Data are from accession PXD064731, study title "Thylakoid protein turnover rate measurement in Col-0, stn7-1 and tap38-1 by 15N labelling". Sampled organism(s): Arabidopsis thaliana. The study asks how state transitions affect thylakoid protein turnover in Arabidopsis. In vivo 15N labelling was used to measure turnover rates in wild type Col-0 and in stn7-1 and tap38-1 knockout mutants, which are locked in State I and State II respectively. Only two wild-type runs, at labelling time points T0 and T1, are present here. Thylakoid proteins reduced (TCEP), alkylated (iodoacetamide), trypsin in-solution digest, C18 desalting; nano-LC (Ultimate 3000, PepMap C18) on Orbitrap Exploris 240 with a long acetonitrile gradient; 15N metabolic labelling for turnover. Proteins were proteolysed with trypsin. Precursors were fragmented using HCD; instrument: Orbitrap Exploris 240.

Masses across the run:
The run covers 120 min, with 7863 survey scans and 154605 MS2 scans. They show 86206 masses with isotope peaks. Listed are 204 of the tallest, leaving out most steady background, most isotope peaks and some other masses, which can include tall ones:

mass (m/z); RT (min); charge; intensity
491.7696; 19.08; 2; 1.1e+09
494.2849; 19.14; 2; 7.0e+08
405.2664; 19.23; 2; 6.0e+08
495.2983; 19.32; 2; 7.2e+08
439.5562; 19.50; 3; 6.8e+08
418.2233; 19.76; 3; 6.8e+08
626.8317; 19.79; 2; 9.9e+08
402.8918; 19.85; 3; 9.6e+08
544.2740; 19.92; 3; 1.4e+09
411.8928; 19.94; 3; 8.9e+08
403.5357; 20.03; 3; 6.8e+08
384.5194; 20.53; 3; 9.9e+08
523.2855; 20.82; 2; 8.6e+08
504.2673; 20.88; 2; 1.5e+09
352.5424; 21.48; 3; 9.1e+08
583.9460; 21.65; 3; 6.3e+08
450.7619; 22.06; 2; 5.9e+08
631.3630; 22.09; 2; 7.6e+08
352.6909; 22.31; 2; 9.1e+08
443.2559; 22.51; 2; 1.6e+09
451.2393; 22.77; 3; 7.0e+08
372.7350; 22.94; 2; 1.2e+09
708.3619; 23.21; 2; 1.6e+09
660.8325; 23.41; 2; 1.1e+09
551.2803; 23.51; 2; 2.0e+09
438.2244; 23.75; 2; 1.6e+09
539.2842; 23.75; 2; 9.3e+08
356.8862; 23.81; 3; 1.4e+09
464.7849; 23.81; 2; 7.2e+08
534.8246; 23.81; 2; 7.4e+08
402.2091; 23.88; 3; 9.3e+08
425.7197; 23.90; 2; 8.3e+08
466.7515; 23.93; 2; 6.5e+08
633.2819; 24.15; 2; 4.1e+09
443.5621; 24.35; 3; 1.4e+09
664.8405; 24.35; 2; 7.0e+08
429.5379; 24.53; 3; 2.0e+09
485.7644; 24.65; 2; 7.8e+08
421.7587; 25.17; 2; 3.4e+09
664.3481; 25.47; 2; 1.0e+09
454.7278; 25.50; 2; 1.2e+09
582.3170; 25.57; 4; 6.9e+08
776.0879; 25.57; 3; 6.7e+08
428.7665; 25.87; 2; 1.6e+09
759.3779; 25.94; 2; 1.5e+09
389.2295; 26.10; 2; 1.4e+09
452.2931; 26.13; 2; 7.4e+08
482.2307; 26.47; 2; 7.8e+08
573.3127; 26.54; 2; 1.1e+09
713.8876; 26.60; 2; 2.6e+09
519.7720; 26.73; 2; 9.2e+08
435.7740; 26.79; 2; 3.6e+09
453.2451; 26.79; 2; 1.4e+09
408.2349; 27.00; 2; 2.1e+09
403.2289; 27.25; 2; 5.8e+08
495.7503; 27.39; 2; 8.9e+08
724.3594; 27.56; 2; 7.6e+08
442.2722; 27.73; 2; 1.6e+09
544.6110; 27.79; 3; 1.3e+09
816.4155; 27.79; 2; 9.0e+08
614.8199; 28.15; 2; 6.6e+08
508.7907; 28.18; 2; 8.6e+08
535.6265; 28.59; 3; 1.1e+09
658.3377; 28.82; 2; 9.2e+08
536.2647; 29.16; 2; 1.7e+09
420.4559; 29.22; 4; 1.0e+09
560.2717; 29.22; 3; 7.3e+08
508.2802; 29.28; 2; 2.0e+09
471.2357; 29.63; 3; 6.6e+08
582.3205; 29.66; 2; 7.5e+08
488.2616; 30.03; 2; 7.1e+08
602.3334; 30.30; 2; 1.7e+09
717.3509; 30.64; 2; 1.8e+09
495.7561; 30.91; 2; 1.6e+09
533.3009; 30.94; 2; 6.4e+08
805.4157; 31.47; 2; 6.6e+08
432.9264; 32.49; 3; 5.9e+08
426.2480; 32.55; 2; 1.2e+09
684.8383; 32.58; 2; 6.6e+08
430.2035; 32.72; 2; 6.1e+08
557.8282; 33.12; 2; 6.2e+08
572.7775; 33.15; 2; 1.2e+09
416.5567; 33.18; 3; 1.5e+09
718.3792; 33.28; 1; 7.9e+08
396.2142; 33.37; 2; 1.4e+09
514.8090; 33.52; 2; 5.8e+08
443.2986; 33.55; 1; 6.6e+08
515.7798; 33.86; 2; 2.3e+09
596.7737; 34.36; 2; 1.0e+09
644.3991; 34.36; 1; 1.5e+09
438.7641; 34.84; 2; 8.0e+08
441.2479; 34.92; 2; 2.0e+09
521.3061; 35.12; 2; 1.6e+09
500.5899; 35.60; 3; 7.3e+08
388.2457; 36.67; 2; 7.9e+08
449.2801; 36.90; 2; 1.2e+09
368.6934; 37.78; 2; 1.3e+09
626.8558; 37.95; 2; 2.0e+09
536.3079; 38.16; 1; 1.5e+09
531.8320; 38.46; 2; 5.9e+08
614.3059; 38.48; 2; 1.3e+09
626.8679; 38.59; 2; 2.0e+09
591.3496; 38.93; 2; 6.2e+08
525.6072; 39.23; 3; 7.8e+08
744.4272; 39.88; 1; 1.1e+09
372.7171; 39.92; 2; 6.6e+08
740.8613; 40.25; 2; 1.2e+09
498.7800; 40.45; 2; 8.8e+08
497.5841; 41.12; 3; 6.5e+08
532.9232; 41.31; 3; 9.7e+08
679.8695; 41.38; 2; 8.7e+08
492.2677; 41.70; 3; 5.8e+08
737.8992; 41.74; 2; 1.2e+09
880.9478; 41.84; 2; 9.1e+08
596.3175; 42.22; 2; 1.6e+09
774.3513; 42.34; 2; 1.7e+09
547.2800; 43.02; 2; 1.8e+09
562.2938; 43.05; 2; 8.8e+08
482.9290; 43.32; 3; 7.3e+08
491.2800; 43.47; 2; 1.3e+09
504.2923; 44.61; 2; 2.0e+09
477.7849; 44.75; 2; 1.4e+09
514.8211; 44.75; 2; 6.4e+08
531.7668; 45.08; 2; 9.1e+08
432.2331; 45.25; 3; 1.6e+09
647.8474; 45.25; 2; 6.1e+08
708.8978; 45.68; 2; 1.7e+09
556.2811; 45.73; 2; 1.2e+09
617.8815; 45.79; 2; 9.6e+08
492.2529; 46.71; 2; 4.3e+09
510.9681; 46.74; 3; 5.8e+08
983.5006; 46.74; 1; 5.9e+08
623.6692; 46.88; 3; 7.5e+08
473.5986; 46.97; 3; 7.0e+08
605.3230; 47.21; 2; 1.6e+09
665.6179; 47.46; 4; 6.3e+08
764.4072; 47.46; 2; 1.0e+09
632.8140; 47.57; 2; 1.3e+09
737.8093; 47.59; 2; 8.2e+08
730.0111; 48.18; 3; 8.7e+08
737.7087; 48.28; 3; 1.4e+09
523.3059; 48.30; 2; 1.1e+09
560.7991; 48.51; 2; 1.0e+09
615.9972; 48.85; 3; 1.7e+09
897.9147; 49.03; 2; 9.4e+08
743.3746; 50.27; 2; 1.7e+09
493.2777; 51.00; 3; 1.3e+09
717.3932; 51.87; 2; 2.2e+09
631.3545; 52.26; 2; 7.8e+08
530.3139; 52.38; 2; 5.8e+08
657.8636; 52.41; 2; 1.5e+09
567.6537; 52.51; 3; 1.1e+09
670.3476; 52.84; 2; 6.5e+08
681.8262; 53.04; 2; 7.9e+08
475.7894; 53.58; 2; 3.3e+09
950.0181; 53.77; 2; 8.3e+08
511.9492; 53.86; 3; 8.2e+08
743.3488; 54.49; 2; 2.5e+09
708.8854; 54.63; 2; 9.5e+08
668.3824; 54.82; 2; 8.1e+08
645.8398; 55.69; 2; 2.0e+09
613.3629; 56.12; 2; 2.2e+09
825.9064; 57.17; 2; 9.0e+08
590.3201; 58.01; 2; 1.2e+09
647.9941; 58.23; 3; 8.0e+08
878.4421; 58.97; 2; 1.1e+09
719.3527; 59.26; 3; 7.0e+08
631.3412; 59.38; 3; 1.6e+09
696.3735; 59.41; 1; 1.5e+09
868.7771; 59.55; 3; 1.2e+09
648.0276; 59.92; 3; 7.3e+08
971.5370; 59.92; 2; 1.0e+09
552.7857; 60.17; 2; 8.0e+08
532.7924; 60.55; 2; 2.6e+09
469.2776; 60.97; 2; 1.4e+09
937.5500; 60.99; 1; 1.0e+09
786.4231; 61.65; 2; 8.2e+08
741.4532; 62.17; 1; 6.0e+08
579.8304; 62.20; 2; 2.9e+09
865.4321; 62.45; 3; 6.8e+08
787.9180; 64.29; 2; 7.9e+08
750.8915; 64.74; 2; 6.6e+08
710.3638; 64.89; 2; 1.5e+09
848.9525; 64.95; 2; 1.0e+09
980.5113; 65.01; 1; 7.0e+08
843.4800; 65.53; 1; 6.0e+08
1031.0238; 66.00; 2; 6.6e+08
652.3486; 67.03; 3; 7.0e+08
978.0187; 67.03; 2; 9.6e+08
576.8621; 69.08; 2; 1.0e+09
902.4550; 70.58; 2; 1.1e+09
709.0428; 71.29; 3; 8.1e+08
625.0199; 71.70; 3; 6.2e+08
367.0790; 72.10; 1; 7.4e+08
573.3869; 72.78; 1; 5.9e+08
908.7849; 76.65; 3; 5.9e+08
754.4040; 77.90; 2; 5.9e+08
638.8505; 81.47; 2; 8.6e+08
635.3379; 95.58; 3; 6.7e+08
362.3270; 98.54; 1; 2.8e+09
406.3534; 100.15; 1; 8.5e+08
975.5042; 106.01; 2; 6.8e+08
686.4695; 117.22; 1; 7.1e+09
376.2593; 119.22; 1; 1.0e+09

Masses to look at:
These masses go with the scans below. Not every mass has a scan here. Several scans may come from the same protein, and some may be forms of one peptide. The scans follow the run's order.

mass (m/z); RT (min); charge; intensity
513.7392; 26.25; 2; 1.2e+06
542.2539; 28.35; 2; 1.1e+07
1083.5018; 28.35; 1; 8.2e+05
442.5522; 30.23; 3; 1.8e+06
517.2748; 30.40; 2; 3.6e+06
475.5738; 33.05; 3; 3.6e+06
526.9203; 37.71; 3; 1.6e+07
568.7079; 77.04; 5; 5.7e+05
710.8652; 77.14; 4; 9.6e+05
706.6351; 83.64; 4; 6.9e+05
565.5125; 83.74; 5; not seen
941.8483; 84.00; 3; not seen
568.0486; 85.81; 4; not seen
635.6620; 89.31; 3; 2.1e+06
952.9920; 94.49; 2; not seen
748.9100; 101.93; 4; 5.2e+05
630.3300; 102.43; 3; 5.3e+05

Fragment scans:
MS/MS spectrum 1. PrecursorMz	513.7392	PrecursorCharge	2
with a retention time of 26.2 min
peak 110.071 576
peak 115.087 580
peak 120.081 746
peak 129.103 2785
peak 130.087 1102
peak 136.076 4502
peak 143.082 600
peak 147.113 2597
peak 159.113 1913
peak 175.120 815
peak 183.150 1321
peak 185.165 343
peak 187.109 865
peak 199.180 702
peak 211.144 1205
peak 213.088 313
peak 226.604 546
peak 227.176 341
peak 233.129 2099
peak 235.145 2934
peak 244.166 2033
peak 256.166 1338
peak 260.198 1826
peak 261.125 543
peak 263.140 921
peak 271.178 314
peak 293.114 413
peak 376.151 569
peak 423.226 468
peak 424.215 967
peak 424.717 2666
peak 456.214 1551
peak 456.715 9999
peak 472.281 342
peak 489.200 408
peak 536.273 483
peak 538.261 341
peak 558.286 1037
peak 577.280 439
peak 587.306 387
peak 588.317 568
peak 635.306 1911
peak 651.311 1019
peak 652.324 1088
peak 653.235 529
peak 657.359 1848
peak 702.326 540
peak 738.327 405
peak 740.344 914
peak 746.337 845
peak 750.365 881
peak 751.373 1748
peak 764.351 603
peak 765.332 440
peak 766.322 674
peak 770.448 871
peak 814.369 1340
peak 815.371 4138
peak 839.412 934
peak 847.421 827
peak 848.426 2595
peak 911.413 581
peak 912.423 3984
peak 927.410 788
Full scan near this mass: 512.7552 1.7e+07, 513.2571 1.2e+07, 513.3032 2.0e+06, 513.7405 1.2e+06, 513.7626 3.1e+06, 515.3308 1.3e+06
Shortlist:
  VYEPDFEK (good, 90%)
Source protein: Chlorophyll a-b binding protein, chloroplastic (AN1_LOCUS1714, A0A654EA44)
Labelled peaks: {"y1": 147.113, "y3": 423.226, "y5": 635.306, "y6": 764.351, "y7": 927.410, "b2": 263.140, "y1-H2O": 129.103, "y1-NH3": 130.087, "y6-H2O": 746.337, "a2": 235.145, "int. EPDF": 489.200, "imm F": 120.081, "imm Y": 136.076}

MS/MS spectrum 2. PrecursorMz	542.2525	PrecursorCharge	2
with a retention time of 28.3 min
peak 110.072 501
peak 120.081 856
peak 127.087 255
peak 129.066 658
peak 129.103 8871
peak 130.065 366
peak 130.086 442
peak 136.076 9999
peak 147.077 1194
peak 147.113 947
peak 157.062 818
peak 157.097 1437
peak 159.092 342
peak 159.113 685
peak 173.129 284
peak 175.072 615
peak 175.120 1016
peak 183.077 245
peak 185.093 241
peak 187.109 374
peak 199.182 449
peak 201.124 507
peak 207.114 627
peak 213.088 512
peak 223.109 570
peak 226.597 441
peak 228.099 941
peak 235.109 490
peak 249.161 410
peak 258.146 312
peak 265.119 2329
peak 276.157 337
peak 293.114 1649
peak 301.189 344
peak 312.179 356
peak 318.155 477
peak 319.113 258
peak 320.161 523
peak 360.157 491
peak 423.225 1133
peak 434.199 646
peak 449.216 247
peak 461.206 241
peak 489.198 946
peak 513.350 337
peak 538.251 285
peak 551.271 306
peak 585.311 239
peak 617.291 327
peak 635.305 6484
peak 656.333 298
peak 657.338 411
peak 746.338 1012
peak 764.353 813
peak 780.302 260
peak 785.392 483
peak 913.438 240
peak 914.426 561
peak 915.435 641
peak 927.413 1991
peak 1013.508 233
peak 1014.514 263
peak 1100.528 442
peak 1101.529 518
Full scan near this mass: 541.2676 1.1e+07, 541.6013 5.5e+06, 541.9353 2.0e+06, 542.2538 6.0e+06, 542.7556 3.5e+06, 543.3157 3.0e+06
Against scan 1, the neutral mass is about 57.03 Da heavier. Shared peaks include that scan's y1, y3, y5, y6 and y7. Shifted by that mass: scan 1's b2 to 320.161 (b3 here).
Shortlist:
  GVYEPDFEK (firm, 99%)
Source protein: Chlorophyll a-b binding protein, chloroplastic (AN1_LOCUS1714, A0A654EA44)
Labelled peaks: {"y1": 147.113, "y2": 276.157, "y3": 423.225, "y4": 538.251, "y5": 635.305, "y5²⁺": 318.155, "y6": 764.353, "y7": 927.413, "b2": 157.097, "b3": 320.161, "y1-NH3": 130.086, "y2-H2O": 258.146, "y5-H2O": 617.291, "y6-H2O": 746.338, "a2": 129.103, "int. PD-CO": 185.093, "int. PD": 213.088, "int. YE-CO": 265.119, "int. YE": 293.114, "int. PDF": 360.157, "int. EPDF": 489.198, "imm F": 120.081, "imm Y": 136.076}

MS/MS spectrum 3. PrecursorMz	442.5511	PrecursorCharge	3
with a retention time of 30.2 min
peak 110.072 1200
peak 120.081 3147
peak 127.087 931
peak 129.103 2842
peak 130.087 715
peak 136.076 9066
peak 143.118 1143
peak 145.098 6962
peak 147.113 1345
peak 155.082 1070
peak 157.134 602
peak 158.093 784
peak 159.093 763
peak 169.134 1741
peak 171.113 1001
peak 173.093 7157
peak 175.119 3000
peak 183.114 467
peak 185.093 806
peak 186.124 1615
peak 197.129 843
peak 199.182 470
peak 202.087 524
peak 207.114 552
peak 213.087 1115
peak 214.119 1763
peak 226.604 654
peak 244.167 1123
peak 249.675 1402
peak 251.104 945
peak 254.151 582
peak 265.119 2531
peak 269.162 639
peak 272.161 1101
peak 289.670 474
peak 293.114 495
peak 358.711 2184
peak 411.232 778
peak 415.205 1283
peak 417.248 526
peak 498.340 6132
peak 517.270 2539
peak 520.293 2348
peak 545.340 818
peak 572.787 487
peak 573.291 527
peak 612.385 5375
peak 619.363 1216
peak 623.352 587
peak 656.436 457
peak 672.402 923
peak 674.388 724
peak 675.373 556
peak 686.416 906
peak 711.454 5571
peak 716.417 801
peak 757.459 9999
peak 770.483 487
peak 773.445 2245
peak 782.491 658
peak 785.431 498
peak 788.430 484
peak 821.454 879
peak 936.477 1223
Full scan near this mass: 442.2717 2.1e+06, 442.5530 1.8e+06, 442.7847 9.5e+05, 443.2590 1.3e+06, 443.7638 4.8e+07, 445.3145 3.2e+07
Shortlist:
  YEPDFEKLER (firm, 98%)
Source protein: Chlorophyll a-b binding protein, chloroplastic (AN1_LOCUS1714, A0A654EA44)
Labelled peaks: {"y1": 175.119, "y3": 417.248, "y4": 545.340, "y5": 674.388, "y6": 821.454, "y6²⁺": 411.232, "y7": 936.477, "y8²⁺": 517.270, "b2": 293.114, "y1-NH3": 158.093, "y9-H2O²⁺": 572.787, "a2": 265.119, "imm F": 120.081, "imm Y": 136.076, "y9-H2O²⁺ isotope": 573.291}

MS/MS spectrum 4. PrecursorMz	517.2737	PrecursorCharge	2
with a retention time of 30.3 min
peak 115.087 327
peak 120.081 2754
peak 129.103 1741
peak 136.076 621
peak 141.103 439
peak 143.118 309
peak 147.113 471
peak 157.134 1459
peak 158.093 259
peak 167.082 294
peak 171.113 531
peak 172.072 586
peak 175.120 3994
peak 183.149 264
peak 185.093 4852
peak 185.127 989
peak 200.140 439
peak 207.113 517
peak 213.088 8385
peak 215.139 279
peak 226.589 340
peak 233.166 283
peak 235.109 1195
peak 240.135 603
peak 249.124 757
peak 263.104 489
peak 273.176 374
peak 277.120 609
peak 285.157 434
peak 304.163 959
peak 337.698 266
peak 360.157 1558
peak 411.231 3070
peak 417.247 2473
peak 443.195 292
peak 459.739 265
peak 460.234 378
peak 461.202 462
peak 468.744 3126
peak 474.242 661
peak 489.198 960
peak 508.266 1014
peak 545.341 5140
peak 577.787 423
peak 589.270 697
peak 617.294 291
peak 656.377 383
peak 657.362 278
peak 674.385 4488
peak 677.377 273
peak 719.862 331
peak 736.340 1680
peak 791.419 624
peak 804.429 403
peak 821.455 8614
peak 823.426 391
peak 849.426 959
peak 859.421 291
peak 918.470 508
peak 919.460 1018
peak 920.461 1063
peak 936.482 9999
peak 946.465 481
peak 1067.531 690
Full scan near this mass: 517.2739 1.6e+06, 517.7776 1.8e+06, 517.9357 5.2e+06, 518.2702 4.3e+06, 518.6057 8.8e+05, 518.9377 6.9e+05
Compared with scan 3, this peptide measures about 292.10 Da lighter. Shared peaks include scan 3's y1, y3, y4, y5, y6, y6²⁺ and y7.
Shortlist:
  PDFEKLER (firm, 99%)
Source protein: Chlorophyll a-b binding protein, chloroplastic (AN1_LOCUS1714, A0A654EA44)
Labelled peaks: {"y1": 175.120, "y2": 304.163, "y3": 417.247, "y4": 545.341, "y4²⁺": 273.176, "y5": 674.385, "y5²⁺": 337.698, "y6": 821.455, "y6²⁺": 411.231, "y7": 936.482, "y7²⁺": 468.744, "b2": 213.088, "b3": 360.157, "b4": 489.198, "b5": 617.294, "b7": 859.421, "y1-NH3": 158.093, "y5-H2O": 656.377, "y5-NH3": 657.362, "y6-NH3": 804.429, "y7-H2O": 918.470, "y7-NH3": 919.460, "y7-H2O²⁺": 459.739, "y7-NH3²⁺": 460.234, "a2": 185.093, "a4": 461.202, "precursor-H2O²⁺": 508.266, "int. DF-CO": 235.109, "int. FE-CO": 249.124, "int. DF": 263.104, "int. FE": 277.120, "imm F": 120.081, "y7-NH3 isotope": 920.461}

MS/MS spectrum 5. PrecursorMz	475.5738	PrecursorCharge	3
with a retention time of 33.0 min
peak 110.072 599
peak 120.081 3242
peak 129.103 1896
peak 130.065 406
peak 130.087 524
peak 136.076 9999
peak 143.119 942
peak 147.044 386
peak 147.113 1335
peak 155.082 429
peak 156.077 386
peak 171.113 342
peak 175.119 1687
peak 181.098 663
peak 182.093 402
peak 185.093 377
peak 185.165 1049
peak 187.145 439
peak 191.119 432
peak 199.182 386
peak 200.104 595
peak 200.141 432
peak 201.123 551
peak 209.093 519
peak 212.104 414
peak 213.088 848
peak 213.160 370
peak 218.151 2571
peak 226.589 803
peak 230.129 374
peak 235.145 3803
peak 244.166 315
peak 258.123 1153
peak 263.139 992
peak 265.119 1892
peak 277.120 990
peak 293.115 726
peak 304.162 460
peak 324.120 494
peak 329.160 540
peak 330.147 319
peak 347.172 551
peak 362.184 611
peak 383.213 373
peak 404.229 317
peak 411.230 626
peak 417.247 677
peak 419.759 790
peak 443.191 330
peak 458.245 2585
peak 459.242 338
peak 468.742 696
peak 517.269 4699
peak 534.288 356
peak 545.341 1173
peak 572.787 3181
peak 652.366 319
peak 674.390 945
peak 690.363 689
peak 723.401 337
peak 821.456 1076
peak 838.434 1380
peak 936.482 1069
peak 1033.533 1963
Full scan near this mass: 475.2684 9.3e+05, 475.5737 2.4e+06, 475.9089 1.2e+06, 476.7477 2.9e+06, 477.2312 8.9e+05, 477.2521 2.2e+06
Against scan 3, this peptide measures about 99.07 Da heavier. Recurring here: scan 3's y1, y3, y4, y5, y6, y6²⁺, y7 and y8²⁺.
Shortlist:
  VYEPDFEKLER (firm, 99%)
Source protein: Chlorophyll a-b binding protein, chloroplastic (AN1_LOCUS1714, A0A654EA44)
Labelled peaks: {"y1": 175.119, "y2": 304.162, "y3": 417.247, "y4": 545.341, "y5": 674.390, "y6": 821.456, "y6²⁺": 411.230, "y7": 936.482, "y7²⁺": 468.742, "y8": 1033.533, "y8²⁺": 517.269, "b2": 263.139, "y9-H2O²⁺": 572.787, "a2": 235.145, "int. PD-CO": 185.093, "int. PD": 213.088, "int. YE-CO": 265.119, "int. FE": 277.120, "int. YE": 293.115, "imm F": 120.081, "imm Y": 136.076}

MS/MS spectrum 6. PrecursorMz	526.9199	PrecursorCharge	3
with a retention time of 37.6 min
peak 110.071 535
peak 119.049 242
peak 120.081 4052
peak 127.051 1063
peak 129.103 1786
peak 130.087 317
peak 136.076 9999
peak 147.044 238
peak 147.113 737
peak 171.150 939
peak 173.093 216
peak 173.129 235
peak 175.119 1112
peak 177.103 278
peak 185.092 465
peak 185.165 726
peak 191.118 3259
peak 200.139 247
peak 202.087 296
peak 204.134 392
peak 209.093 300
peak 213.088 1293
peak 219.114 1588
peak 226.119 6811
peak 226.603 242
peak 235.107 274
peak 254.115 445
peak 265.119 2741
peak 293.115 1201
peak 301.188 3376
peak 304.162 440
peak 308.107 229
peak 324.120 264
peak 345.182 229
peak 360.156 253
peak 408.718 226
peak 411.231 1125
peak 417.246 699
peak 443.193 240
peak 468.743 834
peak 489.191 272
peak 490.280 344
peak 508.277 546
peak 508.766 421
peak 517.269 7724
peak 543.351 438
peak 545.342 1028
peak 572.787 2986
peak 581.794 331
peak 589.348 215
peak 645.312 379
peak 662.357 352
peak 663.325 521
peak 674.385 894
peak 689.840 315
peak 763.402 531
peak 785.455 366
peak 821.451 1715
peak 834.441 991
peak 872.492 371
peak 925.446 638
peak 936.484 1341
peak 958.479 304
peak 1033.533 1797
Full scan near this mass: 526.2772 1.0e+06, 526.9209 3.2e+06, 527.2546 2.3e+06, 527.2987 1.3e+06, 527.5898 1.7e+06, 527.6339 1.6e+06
Against scan 5, the neutral mass is about 154.04 Da heavier. The peaks in common include scan 5's y4, y5, y6, y6²⁺, y7, y7²⁺, y8 and y8²⁺.
Shortlist:
  D(-18.01)GVYEPDFEKLER (good, 85%)
  another sequence or form (speculative, 15%)
Source protein: Chlorophyll a-b binding protein, chloroplastic (AN1_LOCUS1714, A0A654EA44)
Labelled peaks: {"y1": 175.119, "y2": 304.162, "y3": 417.246, "y4": 545.342, "y5": 674.385, "y6": 821.451, "y6²⁺": 411.231, "y7": 936.484, "y7²⁺": 468.743, "y8": 1033.533, "y8²⁺": 517.269, "y9²⁺": 581.794, "y10²⁺": 663.325, "b3": 254.115, "y9-H2O²⁺": 572.787, "a2": 127.051, "a3": 226.119, "int. PD-CO": 185.092, "int. PD": 213.088, "int. YE-CO": 265.119, "int. YE": 293.115, "int. PDF": 360.156, "imm F": 120.081, "imm Y": 136.076}

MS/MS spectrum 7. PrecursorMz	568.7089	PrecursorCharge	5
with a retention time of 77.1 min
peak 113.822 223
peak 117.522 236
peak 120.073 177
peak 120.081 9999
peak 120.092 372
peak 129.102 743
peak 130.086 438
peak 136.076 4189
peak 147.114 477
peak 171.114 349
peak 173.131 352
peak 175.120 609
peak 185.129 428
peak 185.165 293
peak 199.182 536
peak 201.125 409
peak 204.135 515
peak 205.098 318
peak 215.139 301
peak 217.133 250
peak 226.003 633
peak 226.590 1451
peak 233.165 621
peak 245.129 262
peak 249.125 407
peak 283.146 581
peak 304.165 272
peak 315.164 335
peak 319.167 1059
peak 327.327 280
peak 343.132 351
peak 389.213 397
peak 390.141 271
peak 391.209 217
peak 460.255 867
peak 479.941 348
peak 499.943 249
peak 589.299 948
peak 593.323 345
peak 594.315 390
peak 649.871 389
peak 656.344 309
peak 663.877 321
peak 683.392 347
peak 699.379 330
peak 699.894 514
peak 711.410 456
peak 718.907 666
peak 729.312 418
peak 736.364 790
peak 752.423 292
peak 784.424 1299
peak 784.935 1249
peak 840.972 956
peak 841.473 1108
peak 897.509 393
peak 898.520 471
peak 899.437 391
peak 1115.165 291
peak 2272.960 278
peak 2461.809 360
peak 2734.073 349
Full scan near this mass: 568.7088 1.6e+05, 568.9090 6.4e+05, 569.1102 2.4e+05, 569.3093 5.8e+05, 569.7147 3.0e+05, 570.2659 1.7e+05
Shortlist:
  LAEIKHSRLAM(+15.99)VAMLIFYFEAGQGK (firm, 98%)
Source protein: Chlorophyll a-b binding protein, chloroplastic (AN1_LOCUS1714, A0A654EA44)
Labelled peaks: {"y1": 147.114, "y2": 204.135, "y4": 389.213, "y5": 460.255, "y6": 589.299, "y7": 736.364, "y8": 899.437, "b2": 185.129, "b12²⁺": 683.392, "b13²⁺": 718.907, "b14²⁺": 784.424, "b15²⁺": 840.972, "b16²⁺": 897.509, "y1-H2O": 129.102, "y1-NH3": 130.086, "y3-NH3": 315.164, "int. VA": 171.114, "imm F": 120.081, "imm Y": 136.076, "b15²⁺ isotope": 841.473}

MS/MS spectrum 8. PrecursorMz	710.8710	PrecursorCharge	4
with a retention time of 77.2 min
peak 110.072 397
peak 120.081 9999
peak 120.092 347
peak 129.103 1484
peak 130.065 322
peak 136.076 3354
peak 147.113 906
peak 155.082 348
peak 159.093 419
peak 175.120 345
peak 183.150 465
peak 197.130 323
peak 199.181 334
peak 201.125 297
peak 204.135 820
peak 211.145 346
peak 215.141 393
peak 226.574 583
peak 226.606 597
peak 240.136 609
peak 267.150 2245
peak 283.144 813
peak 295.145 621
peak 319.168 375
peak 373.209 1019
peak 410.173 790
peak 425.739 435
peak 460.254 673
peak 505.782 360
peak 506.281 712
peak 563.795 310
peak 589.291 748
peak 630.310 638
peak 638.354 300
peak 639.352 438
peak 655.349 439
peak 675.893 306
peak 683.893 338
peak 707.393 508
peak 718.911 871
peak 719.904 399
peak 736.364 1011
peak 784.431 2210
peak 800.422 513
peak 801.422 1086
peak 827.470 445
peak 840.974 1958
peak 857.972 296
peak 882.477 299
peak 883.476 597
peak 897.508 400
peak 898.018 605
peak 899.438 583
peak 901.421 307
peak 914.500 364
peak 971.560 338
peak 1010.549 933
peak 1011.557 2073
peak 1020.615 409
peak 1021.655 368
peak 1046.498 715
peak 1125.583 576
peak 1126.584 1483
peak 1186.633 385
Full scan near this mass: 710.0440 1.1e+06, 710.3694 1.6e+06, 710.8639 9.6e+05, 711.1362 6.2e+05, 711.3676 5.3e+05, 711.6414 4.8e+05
Shortlist:
  LAEIKHSRLAM(+15.99)VAMLIFYFEAGQGK via the M+1 peak (tentative, 40%)
  another sequence or form (tentative, 60%)
Source protein: Chlorophyll a-b binding protein, chloroplastic (AN1_LOCUS1714, A0A654EA44), if the peptide is right
Labelled peaks: {"y1": 147.113, "y2": 204.135, "y5": 460.254, "y6": 589.291, "y7": 736.364, "y8": 899.438, "y9": 1046.498, "b13²⁺": 718.911, "b14²⁺": 784.431, "b15²⁺": 840.974, "b16²⁺": 897.508, "y1-H2O": 129.103, "imm H": 110.072, "imm F": 120.081, "imm Y": 136.076}

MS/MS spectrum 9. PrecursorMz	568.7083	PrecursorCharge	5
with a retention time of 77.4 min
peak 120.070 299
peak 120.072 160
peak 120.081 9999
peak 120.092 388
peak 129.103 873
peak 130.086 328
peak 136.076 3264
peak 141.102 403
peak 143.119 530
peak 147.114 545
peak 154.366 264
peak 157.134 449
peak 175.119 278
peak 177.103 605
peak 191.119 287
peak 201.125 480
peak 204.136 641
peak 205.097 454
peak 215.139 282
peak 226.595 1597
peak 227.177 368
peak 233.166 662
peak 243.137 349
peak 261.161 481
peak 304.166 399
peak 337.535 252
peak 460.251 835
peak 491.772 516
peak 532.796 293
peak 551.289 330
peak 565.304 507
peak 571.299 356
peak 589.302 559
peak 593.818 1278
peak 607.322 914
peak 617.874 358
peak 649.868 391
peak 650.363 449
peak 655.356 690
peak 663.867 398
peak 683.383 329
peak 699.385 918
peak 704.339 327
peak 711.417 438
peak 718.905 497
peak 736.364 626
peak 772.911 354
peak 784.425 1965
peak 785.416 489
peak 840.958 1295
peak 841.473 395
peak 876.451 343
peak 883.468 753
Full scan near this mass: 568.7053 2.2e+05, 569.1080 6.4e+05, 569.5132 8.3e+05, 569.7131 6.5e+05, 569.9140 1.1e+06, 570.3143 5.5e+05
Same precursor as scan 7 and at about the same time. Shared peaks include scan 7's b13²⁺, b14²⁺, b15²⁺, y1, y2, y5, y6 and y7.
Shortlist:
  LAEIKHSRLAM(+15.99)VAMLIFYFEAGQGK (good, 90%)
Source protein: Chlorophyll a-b binding protein, chloroplastic (AN1_LOCUS1714, A0A654EA44)
Labelled peaks: {"y1": 147.114, "y2": 204.136, "y5": 460.251, "y6": 589.302, "y7": 736.364, "b12²⁺": 683.383, "b13²⁺": 718.905, "b14²⁺": 784.425, "b15²⁺": 840.958, "y1-H2O": 129.103, "y1-NH3": 130.086, "a2": 157.134, "precursor-NH3⁵⁺": 565.304, "int. LI": 227.177, "int. IF-CO": 233.166, "int. IF": 261.161, "imm F": 120.081, "imm Y": 136.076}

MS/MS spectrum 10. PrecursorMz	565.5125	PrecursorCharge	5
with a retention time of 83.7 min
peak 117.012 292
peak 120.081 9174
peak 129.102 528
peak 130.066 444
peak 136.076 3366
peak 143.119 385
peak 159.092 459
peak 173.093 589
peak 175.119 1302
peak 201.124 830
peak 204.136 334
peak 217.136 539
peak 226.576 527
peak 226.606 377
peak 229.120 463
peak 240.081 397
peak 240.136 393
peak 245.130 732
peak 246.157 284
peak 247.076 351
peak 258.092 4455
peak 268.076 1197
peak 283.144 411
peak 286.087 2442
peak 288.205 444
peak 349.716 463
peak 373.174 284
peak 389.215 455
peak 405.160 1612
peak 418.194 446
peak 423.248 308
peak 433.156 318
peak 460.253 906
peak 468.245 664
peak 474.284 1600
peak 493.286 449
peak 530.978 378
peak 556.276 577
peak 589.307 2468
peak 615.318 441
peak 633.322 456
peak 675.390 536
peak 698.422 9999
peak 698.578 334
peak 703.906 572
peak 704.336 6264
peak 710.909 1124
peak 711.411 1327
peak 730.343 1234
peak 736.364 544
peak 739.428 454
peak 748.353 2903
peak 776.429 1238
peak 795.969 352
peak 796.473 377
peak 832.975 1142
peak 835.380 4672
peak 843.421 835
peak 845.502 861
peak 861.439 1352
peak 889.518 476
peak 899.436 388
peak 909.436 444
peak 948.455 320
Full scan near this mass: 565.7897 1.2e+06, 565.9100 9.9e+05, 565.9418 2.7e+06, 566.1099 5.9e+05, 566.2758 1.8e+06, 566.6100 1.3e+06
Compared with scan 9, this peptide measures about 15.98 Da lighter. Recurring here: that scan's y2, y5 and y7. Moved by the same mass, divided by the ion's charge: that scan's b12²⁺ to 675.390, b13²⁺ to 710.909, b14²⁺ to 776.429, b15²⁺ to 832.975.
Shortlist:
  LAEIKHSRLAMVAMLIFYFEAGQGK (good, 90%)
Source protein: Chlorophyll a-b binding protein, chloroplastic (AN1_LOCUS1714, A0A654EA44)
Labelled peaks: {"y2": 204.136, "y4": 389.215, "y5": 460.253, "y7": 736.364, "y8": 899.436, "b12²⁺": 675.390, "b13²⁺": 710.909, "b13³⁺": 474.284, "b14²⁺": 776.429, "b15²⁺": 832.975, "b16²⁺": 889.518, "y1-H2O": 129.102, "imm F": 120.081, "imm Y": 136.076, "b13²⁺ isotope": 711.411}

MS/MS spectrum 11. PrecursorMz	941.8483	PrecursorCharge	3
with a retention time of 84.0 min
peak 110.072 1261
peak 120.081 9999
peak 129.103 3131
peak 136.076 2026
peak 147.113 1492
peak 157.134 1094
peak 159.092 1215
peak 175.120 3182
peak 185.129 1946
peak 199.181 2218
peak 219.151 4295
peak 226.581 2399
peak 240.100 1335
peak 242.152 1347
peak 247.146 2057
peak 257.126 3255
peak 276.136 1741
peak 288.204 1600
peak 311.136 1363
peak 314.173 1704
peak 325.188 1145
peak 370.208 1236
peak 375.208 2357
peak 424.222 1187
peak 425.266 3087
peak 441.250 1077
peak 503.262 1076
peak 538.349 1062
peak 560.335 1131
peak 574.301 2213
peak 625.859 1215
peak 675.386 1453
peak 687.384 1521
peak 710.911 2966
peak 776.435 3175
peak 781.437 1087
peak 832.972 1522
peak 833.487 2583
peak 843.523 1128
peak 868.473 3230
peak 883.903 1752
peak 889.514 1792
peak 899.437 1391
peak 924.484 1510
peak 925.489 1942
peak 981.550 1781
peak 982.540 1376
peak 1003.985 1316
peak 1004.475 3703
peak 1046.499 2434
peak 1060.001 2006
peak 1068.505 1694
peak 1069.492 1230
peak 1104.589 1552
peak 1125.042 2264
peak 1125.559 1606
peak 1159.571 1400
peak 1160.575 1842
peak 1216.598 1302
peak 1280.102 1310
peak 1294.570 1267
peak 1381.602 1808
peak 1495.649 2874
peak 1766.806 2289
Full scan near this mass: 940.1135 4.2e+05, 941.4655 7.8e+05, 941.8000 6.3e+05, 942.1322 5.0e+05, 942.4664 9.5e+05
The same neutral mass as scan 10, in a different charge state and at about the same time. Shared peaks include that scan's b12²⁺, b13²⁺, b14²⁺, b15²⁺, b16²⁺ and y8.
Shortlist:
  LAEIKHSRLAMVAMLIFYFEAGQGK (good, 90%)
Source protein: Chlorophyll a-b binding protein, chloroplastic (AN1_LOCUS1714, A0A654EA44)
Labelled peaks: {"y1": 147.113, "y8": 899.437, "y9": 1046.499, "y10": 1159.571, "b2": 185.129, "b3": 314.173, "b10²⁺": 560.335, "b11²⁺": 625.859, "b12²⁺": 675.386, "b13²⁺": 710.911, "b14²⁺": 776.435, "b15²⁺": 832.972, "b16²⁺": 889.514, "y1-H2O": 129.103, "a2": 157.134, "int. AGQ": 257.126, "int. IFY": 424.222, "imm H": 110.072, "imm F": 120.081, "imm Y": 136.076, "y10 isotope": 1160.575}

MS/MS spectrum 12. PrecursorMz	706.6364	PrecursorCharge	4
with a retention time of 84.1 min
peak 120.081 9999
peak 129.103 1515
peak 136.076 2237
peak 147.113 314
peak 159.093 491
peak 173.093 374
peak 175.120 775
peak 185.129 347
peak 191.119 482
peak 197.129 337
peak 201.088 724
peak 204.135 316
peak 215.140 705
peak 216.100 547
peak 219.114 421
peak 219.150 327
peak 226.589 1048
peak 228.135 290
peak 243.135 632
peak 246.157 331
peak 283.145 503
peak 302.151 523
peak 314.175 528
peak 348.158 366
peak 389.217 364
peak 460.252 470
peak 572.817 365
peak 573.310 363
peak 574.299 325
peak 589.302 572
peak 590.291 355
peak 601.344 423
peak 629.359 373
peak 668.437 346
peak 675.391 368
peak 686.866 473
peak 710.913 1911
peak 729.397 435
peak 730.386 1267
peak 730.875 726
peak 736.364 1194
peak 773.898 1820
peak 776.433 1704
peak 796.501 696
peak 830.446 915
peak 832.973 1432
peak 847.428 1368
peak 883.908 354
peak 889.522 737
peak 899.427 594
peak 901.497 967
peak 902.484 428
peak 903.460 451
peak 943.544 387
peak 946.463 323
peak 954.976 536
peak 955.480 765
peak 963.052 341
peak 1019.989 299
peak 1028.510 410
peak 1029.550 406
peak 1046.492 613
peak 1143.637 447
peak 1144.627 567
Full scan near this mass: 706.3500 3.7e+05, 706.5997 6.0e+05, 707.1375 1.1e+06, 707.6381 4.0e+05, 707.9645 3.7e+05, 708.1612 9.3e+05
The same neutral mass as scan 11, at another charge and at about the same time. The peaks in common include scan 11's b12²⁺, b13²⁺, b14²⁺, b15²⁺, b16²⁺, y1, y8 and y9.
Shortlist:
  LAEIKHSRLAMVAMLIFYFEAGQGK (firm, 99%)
Source protein: Chlorophyll a-b binding protein, chloroplastic (AN1_LOCUS1714, A0A654EA44)
Labelled peaks: {"y1": 147.113, "y2": 204.135, "y4": 389.217, "y5": 460.252, "y6": 589.302, "y7": 736.364, "y8": 899.427, "y9": 1046.492, "b2": 185.129, "b3": 314.175, "b12²⁺": 675.391, "b13²⁺": 710.913, "b14²⁺": 776.433, "b15²⁺": 832.973, "b16²⁺": 889.522, "b17²⁺": 963.052, "y1-H2O": 129.103, "int. AE-CO": 173.093, "int. AE": 201.088, "int. EI-CO": 215.140, "int. EI": 243.135, "int. FEA": 348.158, "imm F": 120.081, "imm Y": 136.076}

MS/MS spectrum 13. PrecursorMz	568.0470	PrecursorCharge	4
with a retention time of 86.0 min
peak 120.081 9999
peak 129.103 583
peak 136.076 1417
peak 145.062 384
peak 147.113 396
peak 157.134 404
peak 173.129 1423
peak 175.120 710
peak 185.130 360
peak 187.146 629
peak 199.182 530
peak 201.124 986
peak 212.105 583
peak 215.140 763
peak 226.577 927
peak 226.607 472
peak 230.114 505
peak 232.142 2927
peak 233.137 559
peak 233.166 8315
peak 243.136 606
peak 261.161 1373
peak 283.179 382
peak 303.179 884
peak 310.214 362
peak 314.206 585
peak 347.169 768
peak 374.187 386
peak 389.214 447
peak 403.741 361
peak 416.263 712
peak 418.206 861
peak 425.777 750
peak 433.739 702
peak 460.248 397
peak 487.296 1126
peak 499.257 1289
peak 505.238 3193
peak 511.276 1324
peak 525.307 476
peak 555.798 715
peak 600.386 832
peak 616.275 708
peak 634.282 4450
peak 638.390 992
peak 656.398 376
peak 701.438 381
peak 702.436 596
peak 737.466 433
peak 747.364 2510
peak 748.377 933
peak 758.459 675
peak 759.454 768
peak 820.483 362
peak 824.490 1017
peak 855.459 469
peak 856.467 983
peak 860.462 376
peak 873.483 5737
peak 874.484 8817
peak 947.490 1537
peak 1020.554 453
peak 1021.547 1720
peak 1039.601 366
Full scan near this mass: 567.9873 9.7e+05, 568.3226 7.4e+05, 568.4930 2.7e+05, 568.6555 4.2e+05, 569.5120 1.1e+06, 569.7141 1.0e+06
Against scan 12, the neutral mass is about 554.36 Da lighter. The peaks in common include scan 12's y1, y4 and y5. Moved by the same mass, divided by the ion's charge: that scan's b13²⁺ to 433.739 (b8²⁺ here), b14²⁺ to 499.257 (b9²⁺ here), b15²⁺ to 555.798 (b10²⁺ here).
Shortlist:
  HSRLAMVAMLIFYFEAGQGK (good, 90%)
Source protein: Chlorophyll a-b binding protein, chloroplastic (AN1_LOCUS1714, A0A654EA44)
Labelled peaks: {"y1": 147.113, "y4": 389.214, "y5": 460.248, "b8²⁺": 433.739, "b9²⁺": 499.257, "b10²⁺": 555.798, "y1-H2O": 129.103, "imm F": 120.081, "imm Y": 136.076}
Further peaks fit a co-eluting peptide: AGTVLTLVSLLESADGR (3+, m/z 567.99): y1 175.120, b3 230.114, y2 232.142, y3 347.169, y4 418.206, y5 505.238, y6 634.282, b7 656.398, y7 747.364

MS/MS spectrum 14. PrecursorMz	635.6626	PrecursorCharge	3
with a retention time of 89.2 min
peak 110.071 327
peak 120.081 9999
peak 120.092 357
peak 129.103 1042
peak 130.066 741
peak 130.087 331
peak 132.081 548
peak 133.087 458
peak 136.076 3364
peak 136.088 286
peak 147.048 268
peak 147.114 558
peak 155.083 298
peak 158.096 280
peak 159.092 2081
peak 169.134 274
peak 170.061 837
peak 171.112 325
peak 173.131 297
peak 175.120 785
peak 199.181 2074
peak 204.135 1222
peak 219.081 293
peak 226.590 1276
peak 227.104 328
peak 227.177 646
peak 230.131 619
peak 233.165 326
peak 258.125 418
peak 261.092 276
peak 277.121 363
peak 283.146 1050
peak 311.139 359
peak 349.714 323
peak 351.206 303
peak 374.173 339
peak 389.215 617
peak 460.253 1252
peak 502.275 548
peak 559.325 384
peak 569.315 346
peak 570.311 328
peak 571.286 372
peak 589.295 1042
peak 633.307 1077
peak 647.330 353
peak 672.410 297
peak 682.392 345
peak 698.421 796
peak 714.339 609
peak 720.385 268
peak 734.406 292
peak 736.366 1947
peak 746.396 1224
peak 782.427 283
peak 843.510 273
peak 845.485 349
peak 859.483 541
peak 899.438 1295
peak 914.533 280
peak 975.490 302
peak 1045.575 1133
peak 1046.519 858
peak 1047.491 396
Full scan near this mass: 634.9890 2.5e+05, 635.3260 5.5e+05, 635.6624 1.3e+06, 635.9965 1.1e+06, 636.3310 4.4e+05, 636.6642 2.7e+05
Compared with scan 9, this peptide measures about 934.54 Da lighter. Shared peaks include scan 9's y1, y2, y5, y6 and y7.
Shortlist:
  LAM(+15.99)VAMLIFYFEAGQGK (good, 90%)
  LAMVAM(+15.99)LIFYFEAGQGK (speculative, 5%)
Too few site-determining ions to place the modification firmly.
Source protein: Chlorophyll a-b binding protein, chloroplastic (AN1_LOCUS1714, A0A654EA44)
Labelled peaks for the leading candidate: {"y1": 147.114, "y2": 204.135, "y4": 389.215, "y5": 460.253, "y6": 589.295, "y7": 736.366, "y8": 899.438, "b5": 502.275, "b6": 633.307, "b7": 746.396, "b8": 859.483, "y1-H2O": 129.103, "y1-NH3": 130.087, "y6-H2O": 571.286, "b6-CH4SO": 569.315, "int. VA": 171.112, "int. LI-CO": 199.181, "int. AM(+15.99)": 219.081, "int. LI": 227.177, "int. FE": 277.121, "int. FY-CO": 283.146, "int. FY": 311.139, "imm F": 120.081, "imm Y": 136.076}

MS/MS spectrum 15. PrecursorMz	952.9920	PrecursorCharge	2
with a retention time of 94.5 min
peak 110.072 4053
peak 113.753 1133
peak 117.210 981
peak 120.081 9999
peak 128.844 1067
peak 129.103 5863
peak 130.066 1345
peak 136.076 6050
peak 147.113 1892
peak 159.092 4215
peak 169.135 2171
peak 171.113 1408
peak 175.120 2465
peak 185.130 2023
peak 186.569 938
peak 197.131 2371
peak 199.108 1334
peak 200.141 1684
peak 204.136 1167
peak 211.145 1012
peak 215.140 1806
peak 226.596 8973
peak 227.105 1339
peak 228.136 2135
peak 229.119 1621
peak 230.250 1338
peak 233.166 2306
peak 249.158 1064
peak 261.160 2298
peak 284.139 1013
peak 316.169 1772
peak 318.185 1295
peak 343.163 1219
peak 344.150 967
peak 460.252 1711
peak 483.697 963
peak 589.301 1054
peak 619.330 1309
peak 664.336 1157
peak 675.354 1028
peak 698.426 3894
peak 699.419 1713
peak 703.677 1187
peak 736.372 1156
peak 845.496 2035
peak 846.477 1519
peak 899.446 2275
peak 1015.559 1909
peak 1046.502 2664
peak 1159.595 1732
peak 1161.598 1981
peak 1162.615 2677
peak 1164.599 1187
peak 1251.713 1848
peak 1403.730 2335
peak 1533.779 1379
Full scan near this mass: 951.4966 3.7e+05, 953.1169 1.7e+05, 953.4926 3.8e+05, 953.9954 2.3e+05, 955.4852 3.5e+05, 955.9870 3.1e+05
The same neutral mass as scan 14, at another charge, but 5 min later. A modification may sit on another residue here, which would move the fragments between the two sites. The peaks in common include scan 14's y1, y2, y5, y6, y7 and y8.
Shortlist:
  LAMVAM(+15.99)LIFYFEAGQGK (good, 95%)
Source protein: Chlorophyll a-b binding protein, chloroplastic (AN1_LOCUS1714, A0A654EA44)
Labelled peaks: {"y1": 147.113, "y2": 204.136, "y5": 460.252, "y6": 589.301, "y7": 736.372, "y8": 899.446, "y9": 1046.502, "y10": 1159.595, "b2": 185.130, "b3": 316.169, "y1-H2O": 129.103, "imm F": 120.081, "imm Y": 136.076}

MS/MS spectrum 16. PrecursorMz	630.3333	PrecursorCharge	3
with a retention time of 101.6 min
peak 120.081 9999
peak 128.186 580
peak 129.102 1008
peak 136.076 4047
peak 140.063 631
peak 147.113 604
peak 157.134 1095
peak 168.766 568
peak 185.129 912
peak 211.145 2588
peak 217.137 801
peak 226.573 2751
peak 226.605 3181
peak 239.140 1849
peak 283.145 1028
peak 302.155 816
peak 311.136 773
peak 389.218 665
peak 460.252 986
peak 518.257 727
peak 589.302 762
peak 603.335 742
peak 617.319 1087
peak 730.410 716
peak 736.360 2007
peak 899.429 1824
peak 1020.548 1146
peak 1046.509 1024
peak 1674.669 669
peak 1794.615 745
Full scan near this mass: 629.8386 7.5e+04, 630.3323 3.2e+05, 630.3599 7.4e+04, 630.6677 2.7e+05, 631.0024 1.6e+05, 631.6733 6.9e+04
Compared with scan 14, this peptide measures about 15.99 Da lighter. The peaks in common include scan 14's y1, y4, y5, y6, y7 and y8. Shifted by that mass: that scan's b6 to 617.319, b7 to 730.410.
Shortlist:
  LAMVAMLIFYFEAGQGK (firm, 99%)
Source protein: Chlorophyll a-b binding protein, chloroplastic (AN1_LOCUS1714, A0A654EA44)
Labelled peaks: {"y1": 147.113, "y4": 389.218, "y5": 460.252, "y6": 589.302, "y7": 736.360, "y8": 899.429, "y9": 1046.509, "b2": 185.129, "b6": 617.319, "b7": 730.410, "y1-H2O": 129.102, "a2": 157.134, "int. AMV": 302.155, "imm F": 120.081, "imm Y": 136.076}

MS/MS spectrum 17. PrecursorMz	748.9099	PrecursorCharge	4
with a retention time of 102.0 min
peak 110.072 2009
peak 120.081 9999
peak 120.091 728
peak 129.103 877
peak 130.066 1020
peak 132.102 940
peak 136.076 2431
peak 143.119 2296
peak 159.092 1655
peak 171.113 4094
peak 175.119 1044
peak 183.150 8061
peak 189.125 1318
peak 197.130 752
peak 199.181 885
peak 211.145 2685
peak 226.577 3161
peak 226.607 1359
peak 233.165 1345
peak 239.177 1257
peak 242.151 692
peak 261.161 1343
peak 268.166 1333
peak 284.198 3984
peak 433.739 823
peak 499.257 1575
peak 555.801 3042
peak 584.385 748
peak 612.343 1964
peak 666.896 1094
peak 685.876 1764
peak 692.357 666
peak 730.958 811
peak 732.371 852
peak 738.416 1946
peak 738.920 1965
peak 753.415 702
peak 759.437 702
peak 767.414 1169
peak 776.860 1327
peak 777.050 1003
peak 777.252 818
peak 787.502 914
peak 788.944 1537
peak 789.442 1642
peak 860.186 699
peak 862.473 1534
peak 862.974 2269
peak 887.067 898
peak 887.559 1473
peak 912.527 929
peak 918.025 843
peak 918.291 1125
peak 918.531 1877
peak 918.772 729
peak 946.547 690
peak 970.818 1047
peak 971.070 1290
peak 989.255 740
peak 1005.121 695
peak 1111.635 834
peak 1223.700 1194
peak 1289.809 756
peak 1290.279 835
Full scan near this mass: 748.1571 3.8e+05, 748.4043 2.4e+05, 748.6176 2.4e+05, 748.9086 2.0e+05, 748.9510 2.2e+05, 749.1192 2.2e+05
Shortlist:
  HSRLAMVAMLIFYFEAGQGKTPLGALGL via the M+1 peak (good, 90%)
Source protein: Chlorophyll a-b binding protein, chloroplastic (AN1_LOCUS1714, A0A654EA44)
Labelled peaks: {"y1": 132.102, "y2": 189.125, "y12": 1111.635, "b8²⁺": 433.739, "b9²⁺": 499.257, "b10²⁺": 555.801, "b11²⁺": 612.343, "b12²⁺": 685.876, "b13²⁺": 767.414, "y2-H2O": 171.113, "y3-H2O": 284.198, "int. LGA": 242.151, "int. PLG": 268.166, "imm H": 110.072, "imm F": 120.081, "imm Y": 136.076}

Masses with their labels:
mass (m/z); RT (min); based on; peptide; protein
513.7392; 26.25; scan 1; VYEPDFEK; Chlorophyll a-b binding protein, chloroplastic (A0A654EA44)
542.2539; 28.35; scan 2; GVYEPDFEK; Chlorophyll a-b binding protein, chloroplastic (A0A654EA44)
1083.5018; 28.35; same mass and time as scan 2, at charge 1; GVYEPDFEK; Chlorophyll a-b binding protein, chloroplastic (A0A654EA44)
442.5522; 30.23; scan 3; YEPDFEKLER; Chlorophyll a-b binding protein, chloroplastic (A0A654EA44)
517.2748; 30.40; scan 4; PDFEKLER; Chlorophyll a-b binding protein, chloroplastic (A0A654EA44)
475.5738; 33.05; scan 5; VYEPDFEKLER; Chlorophyll a-b binding protein, chloroplastic (A0A654EA44)
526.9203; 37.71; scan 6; D(-18.01)GVYEPDFEKLER; Chlorophyll a-b binding protein, chloroplastic (A0A654EA44)
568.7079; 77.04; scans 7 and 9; LAEIKHSRLAM(+15.99)VAMLIFYFEAGQGK; Chlorophyll a-b binding protein, chloroplastic (A0A654EA44)
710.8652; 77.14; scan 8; LAEIKHSRLAM(+15.99)VAMLIFYFEAGQGK via the M+1 peak (only a guess); Chlorophyll a-b binding protein, chloroplastic (A0A654EA44), if the peptide is right
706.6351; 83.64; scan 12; LAEIKHSRLAMVAMLIFYFEAGQGK; Chlorophyll a-b binding protein, chloroplastic (A0A654EA44)
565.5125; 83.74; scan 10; LAEIKHSRLAMVAMLIFYFEAGQGK; Chlorophyll a-b binding protein, chloroplastic (A0A654EA44)
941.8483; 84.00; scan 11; LAEIKHSRLAMVAMLIFYFEAGQGK; Chlorophyll a-b binding protein, chloroplastic (A0A654EA44)
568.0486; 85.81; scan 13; HSRLAMVAMLIFYFEAGQGK; Chlorophyll a-b binding protein, chloroplastic (A0A654EA44)
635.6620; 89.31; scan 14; LAM(+15.99)VAMLIFYFEAGQGK (site uncertain); Chlorophyll a-b binding protein, chloroplastic (A0A654EA44)
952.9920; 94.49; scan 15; LAMVAM(+15.99)LIFYFEAGQGK; Chlorophyll a-b binding protein, chloroplastic (A0A654EA44)
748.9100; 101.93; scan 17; HSRLAMVAMLIFYFEAGQGKTPLGALGL via the M+1 peak; Chlorophyll a-b binding protein, chloroplastic (A0A654EA44)
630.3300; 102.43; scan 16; LAMVAMLIFYFEAGQGK; Chlorophyll a-b binding protein, chloroplastic (A0A654EA44)

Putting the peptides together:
- Scans 1, 2, 3, 4, 5, 6, 7, 9, 10, 11, 12, 13, 14, 15, 16 and 17: 10 peptides of Chlorophyll a-b binding protein, chloroplastic (AN1_LOCUS1714, A0A654EA44). These scans cover residues 211-223 and 226-258 of its 258 residues. Scan 8 may belong here too.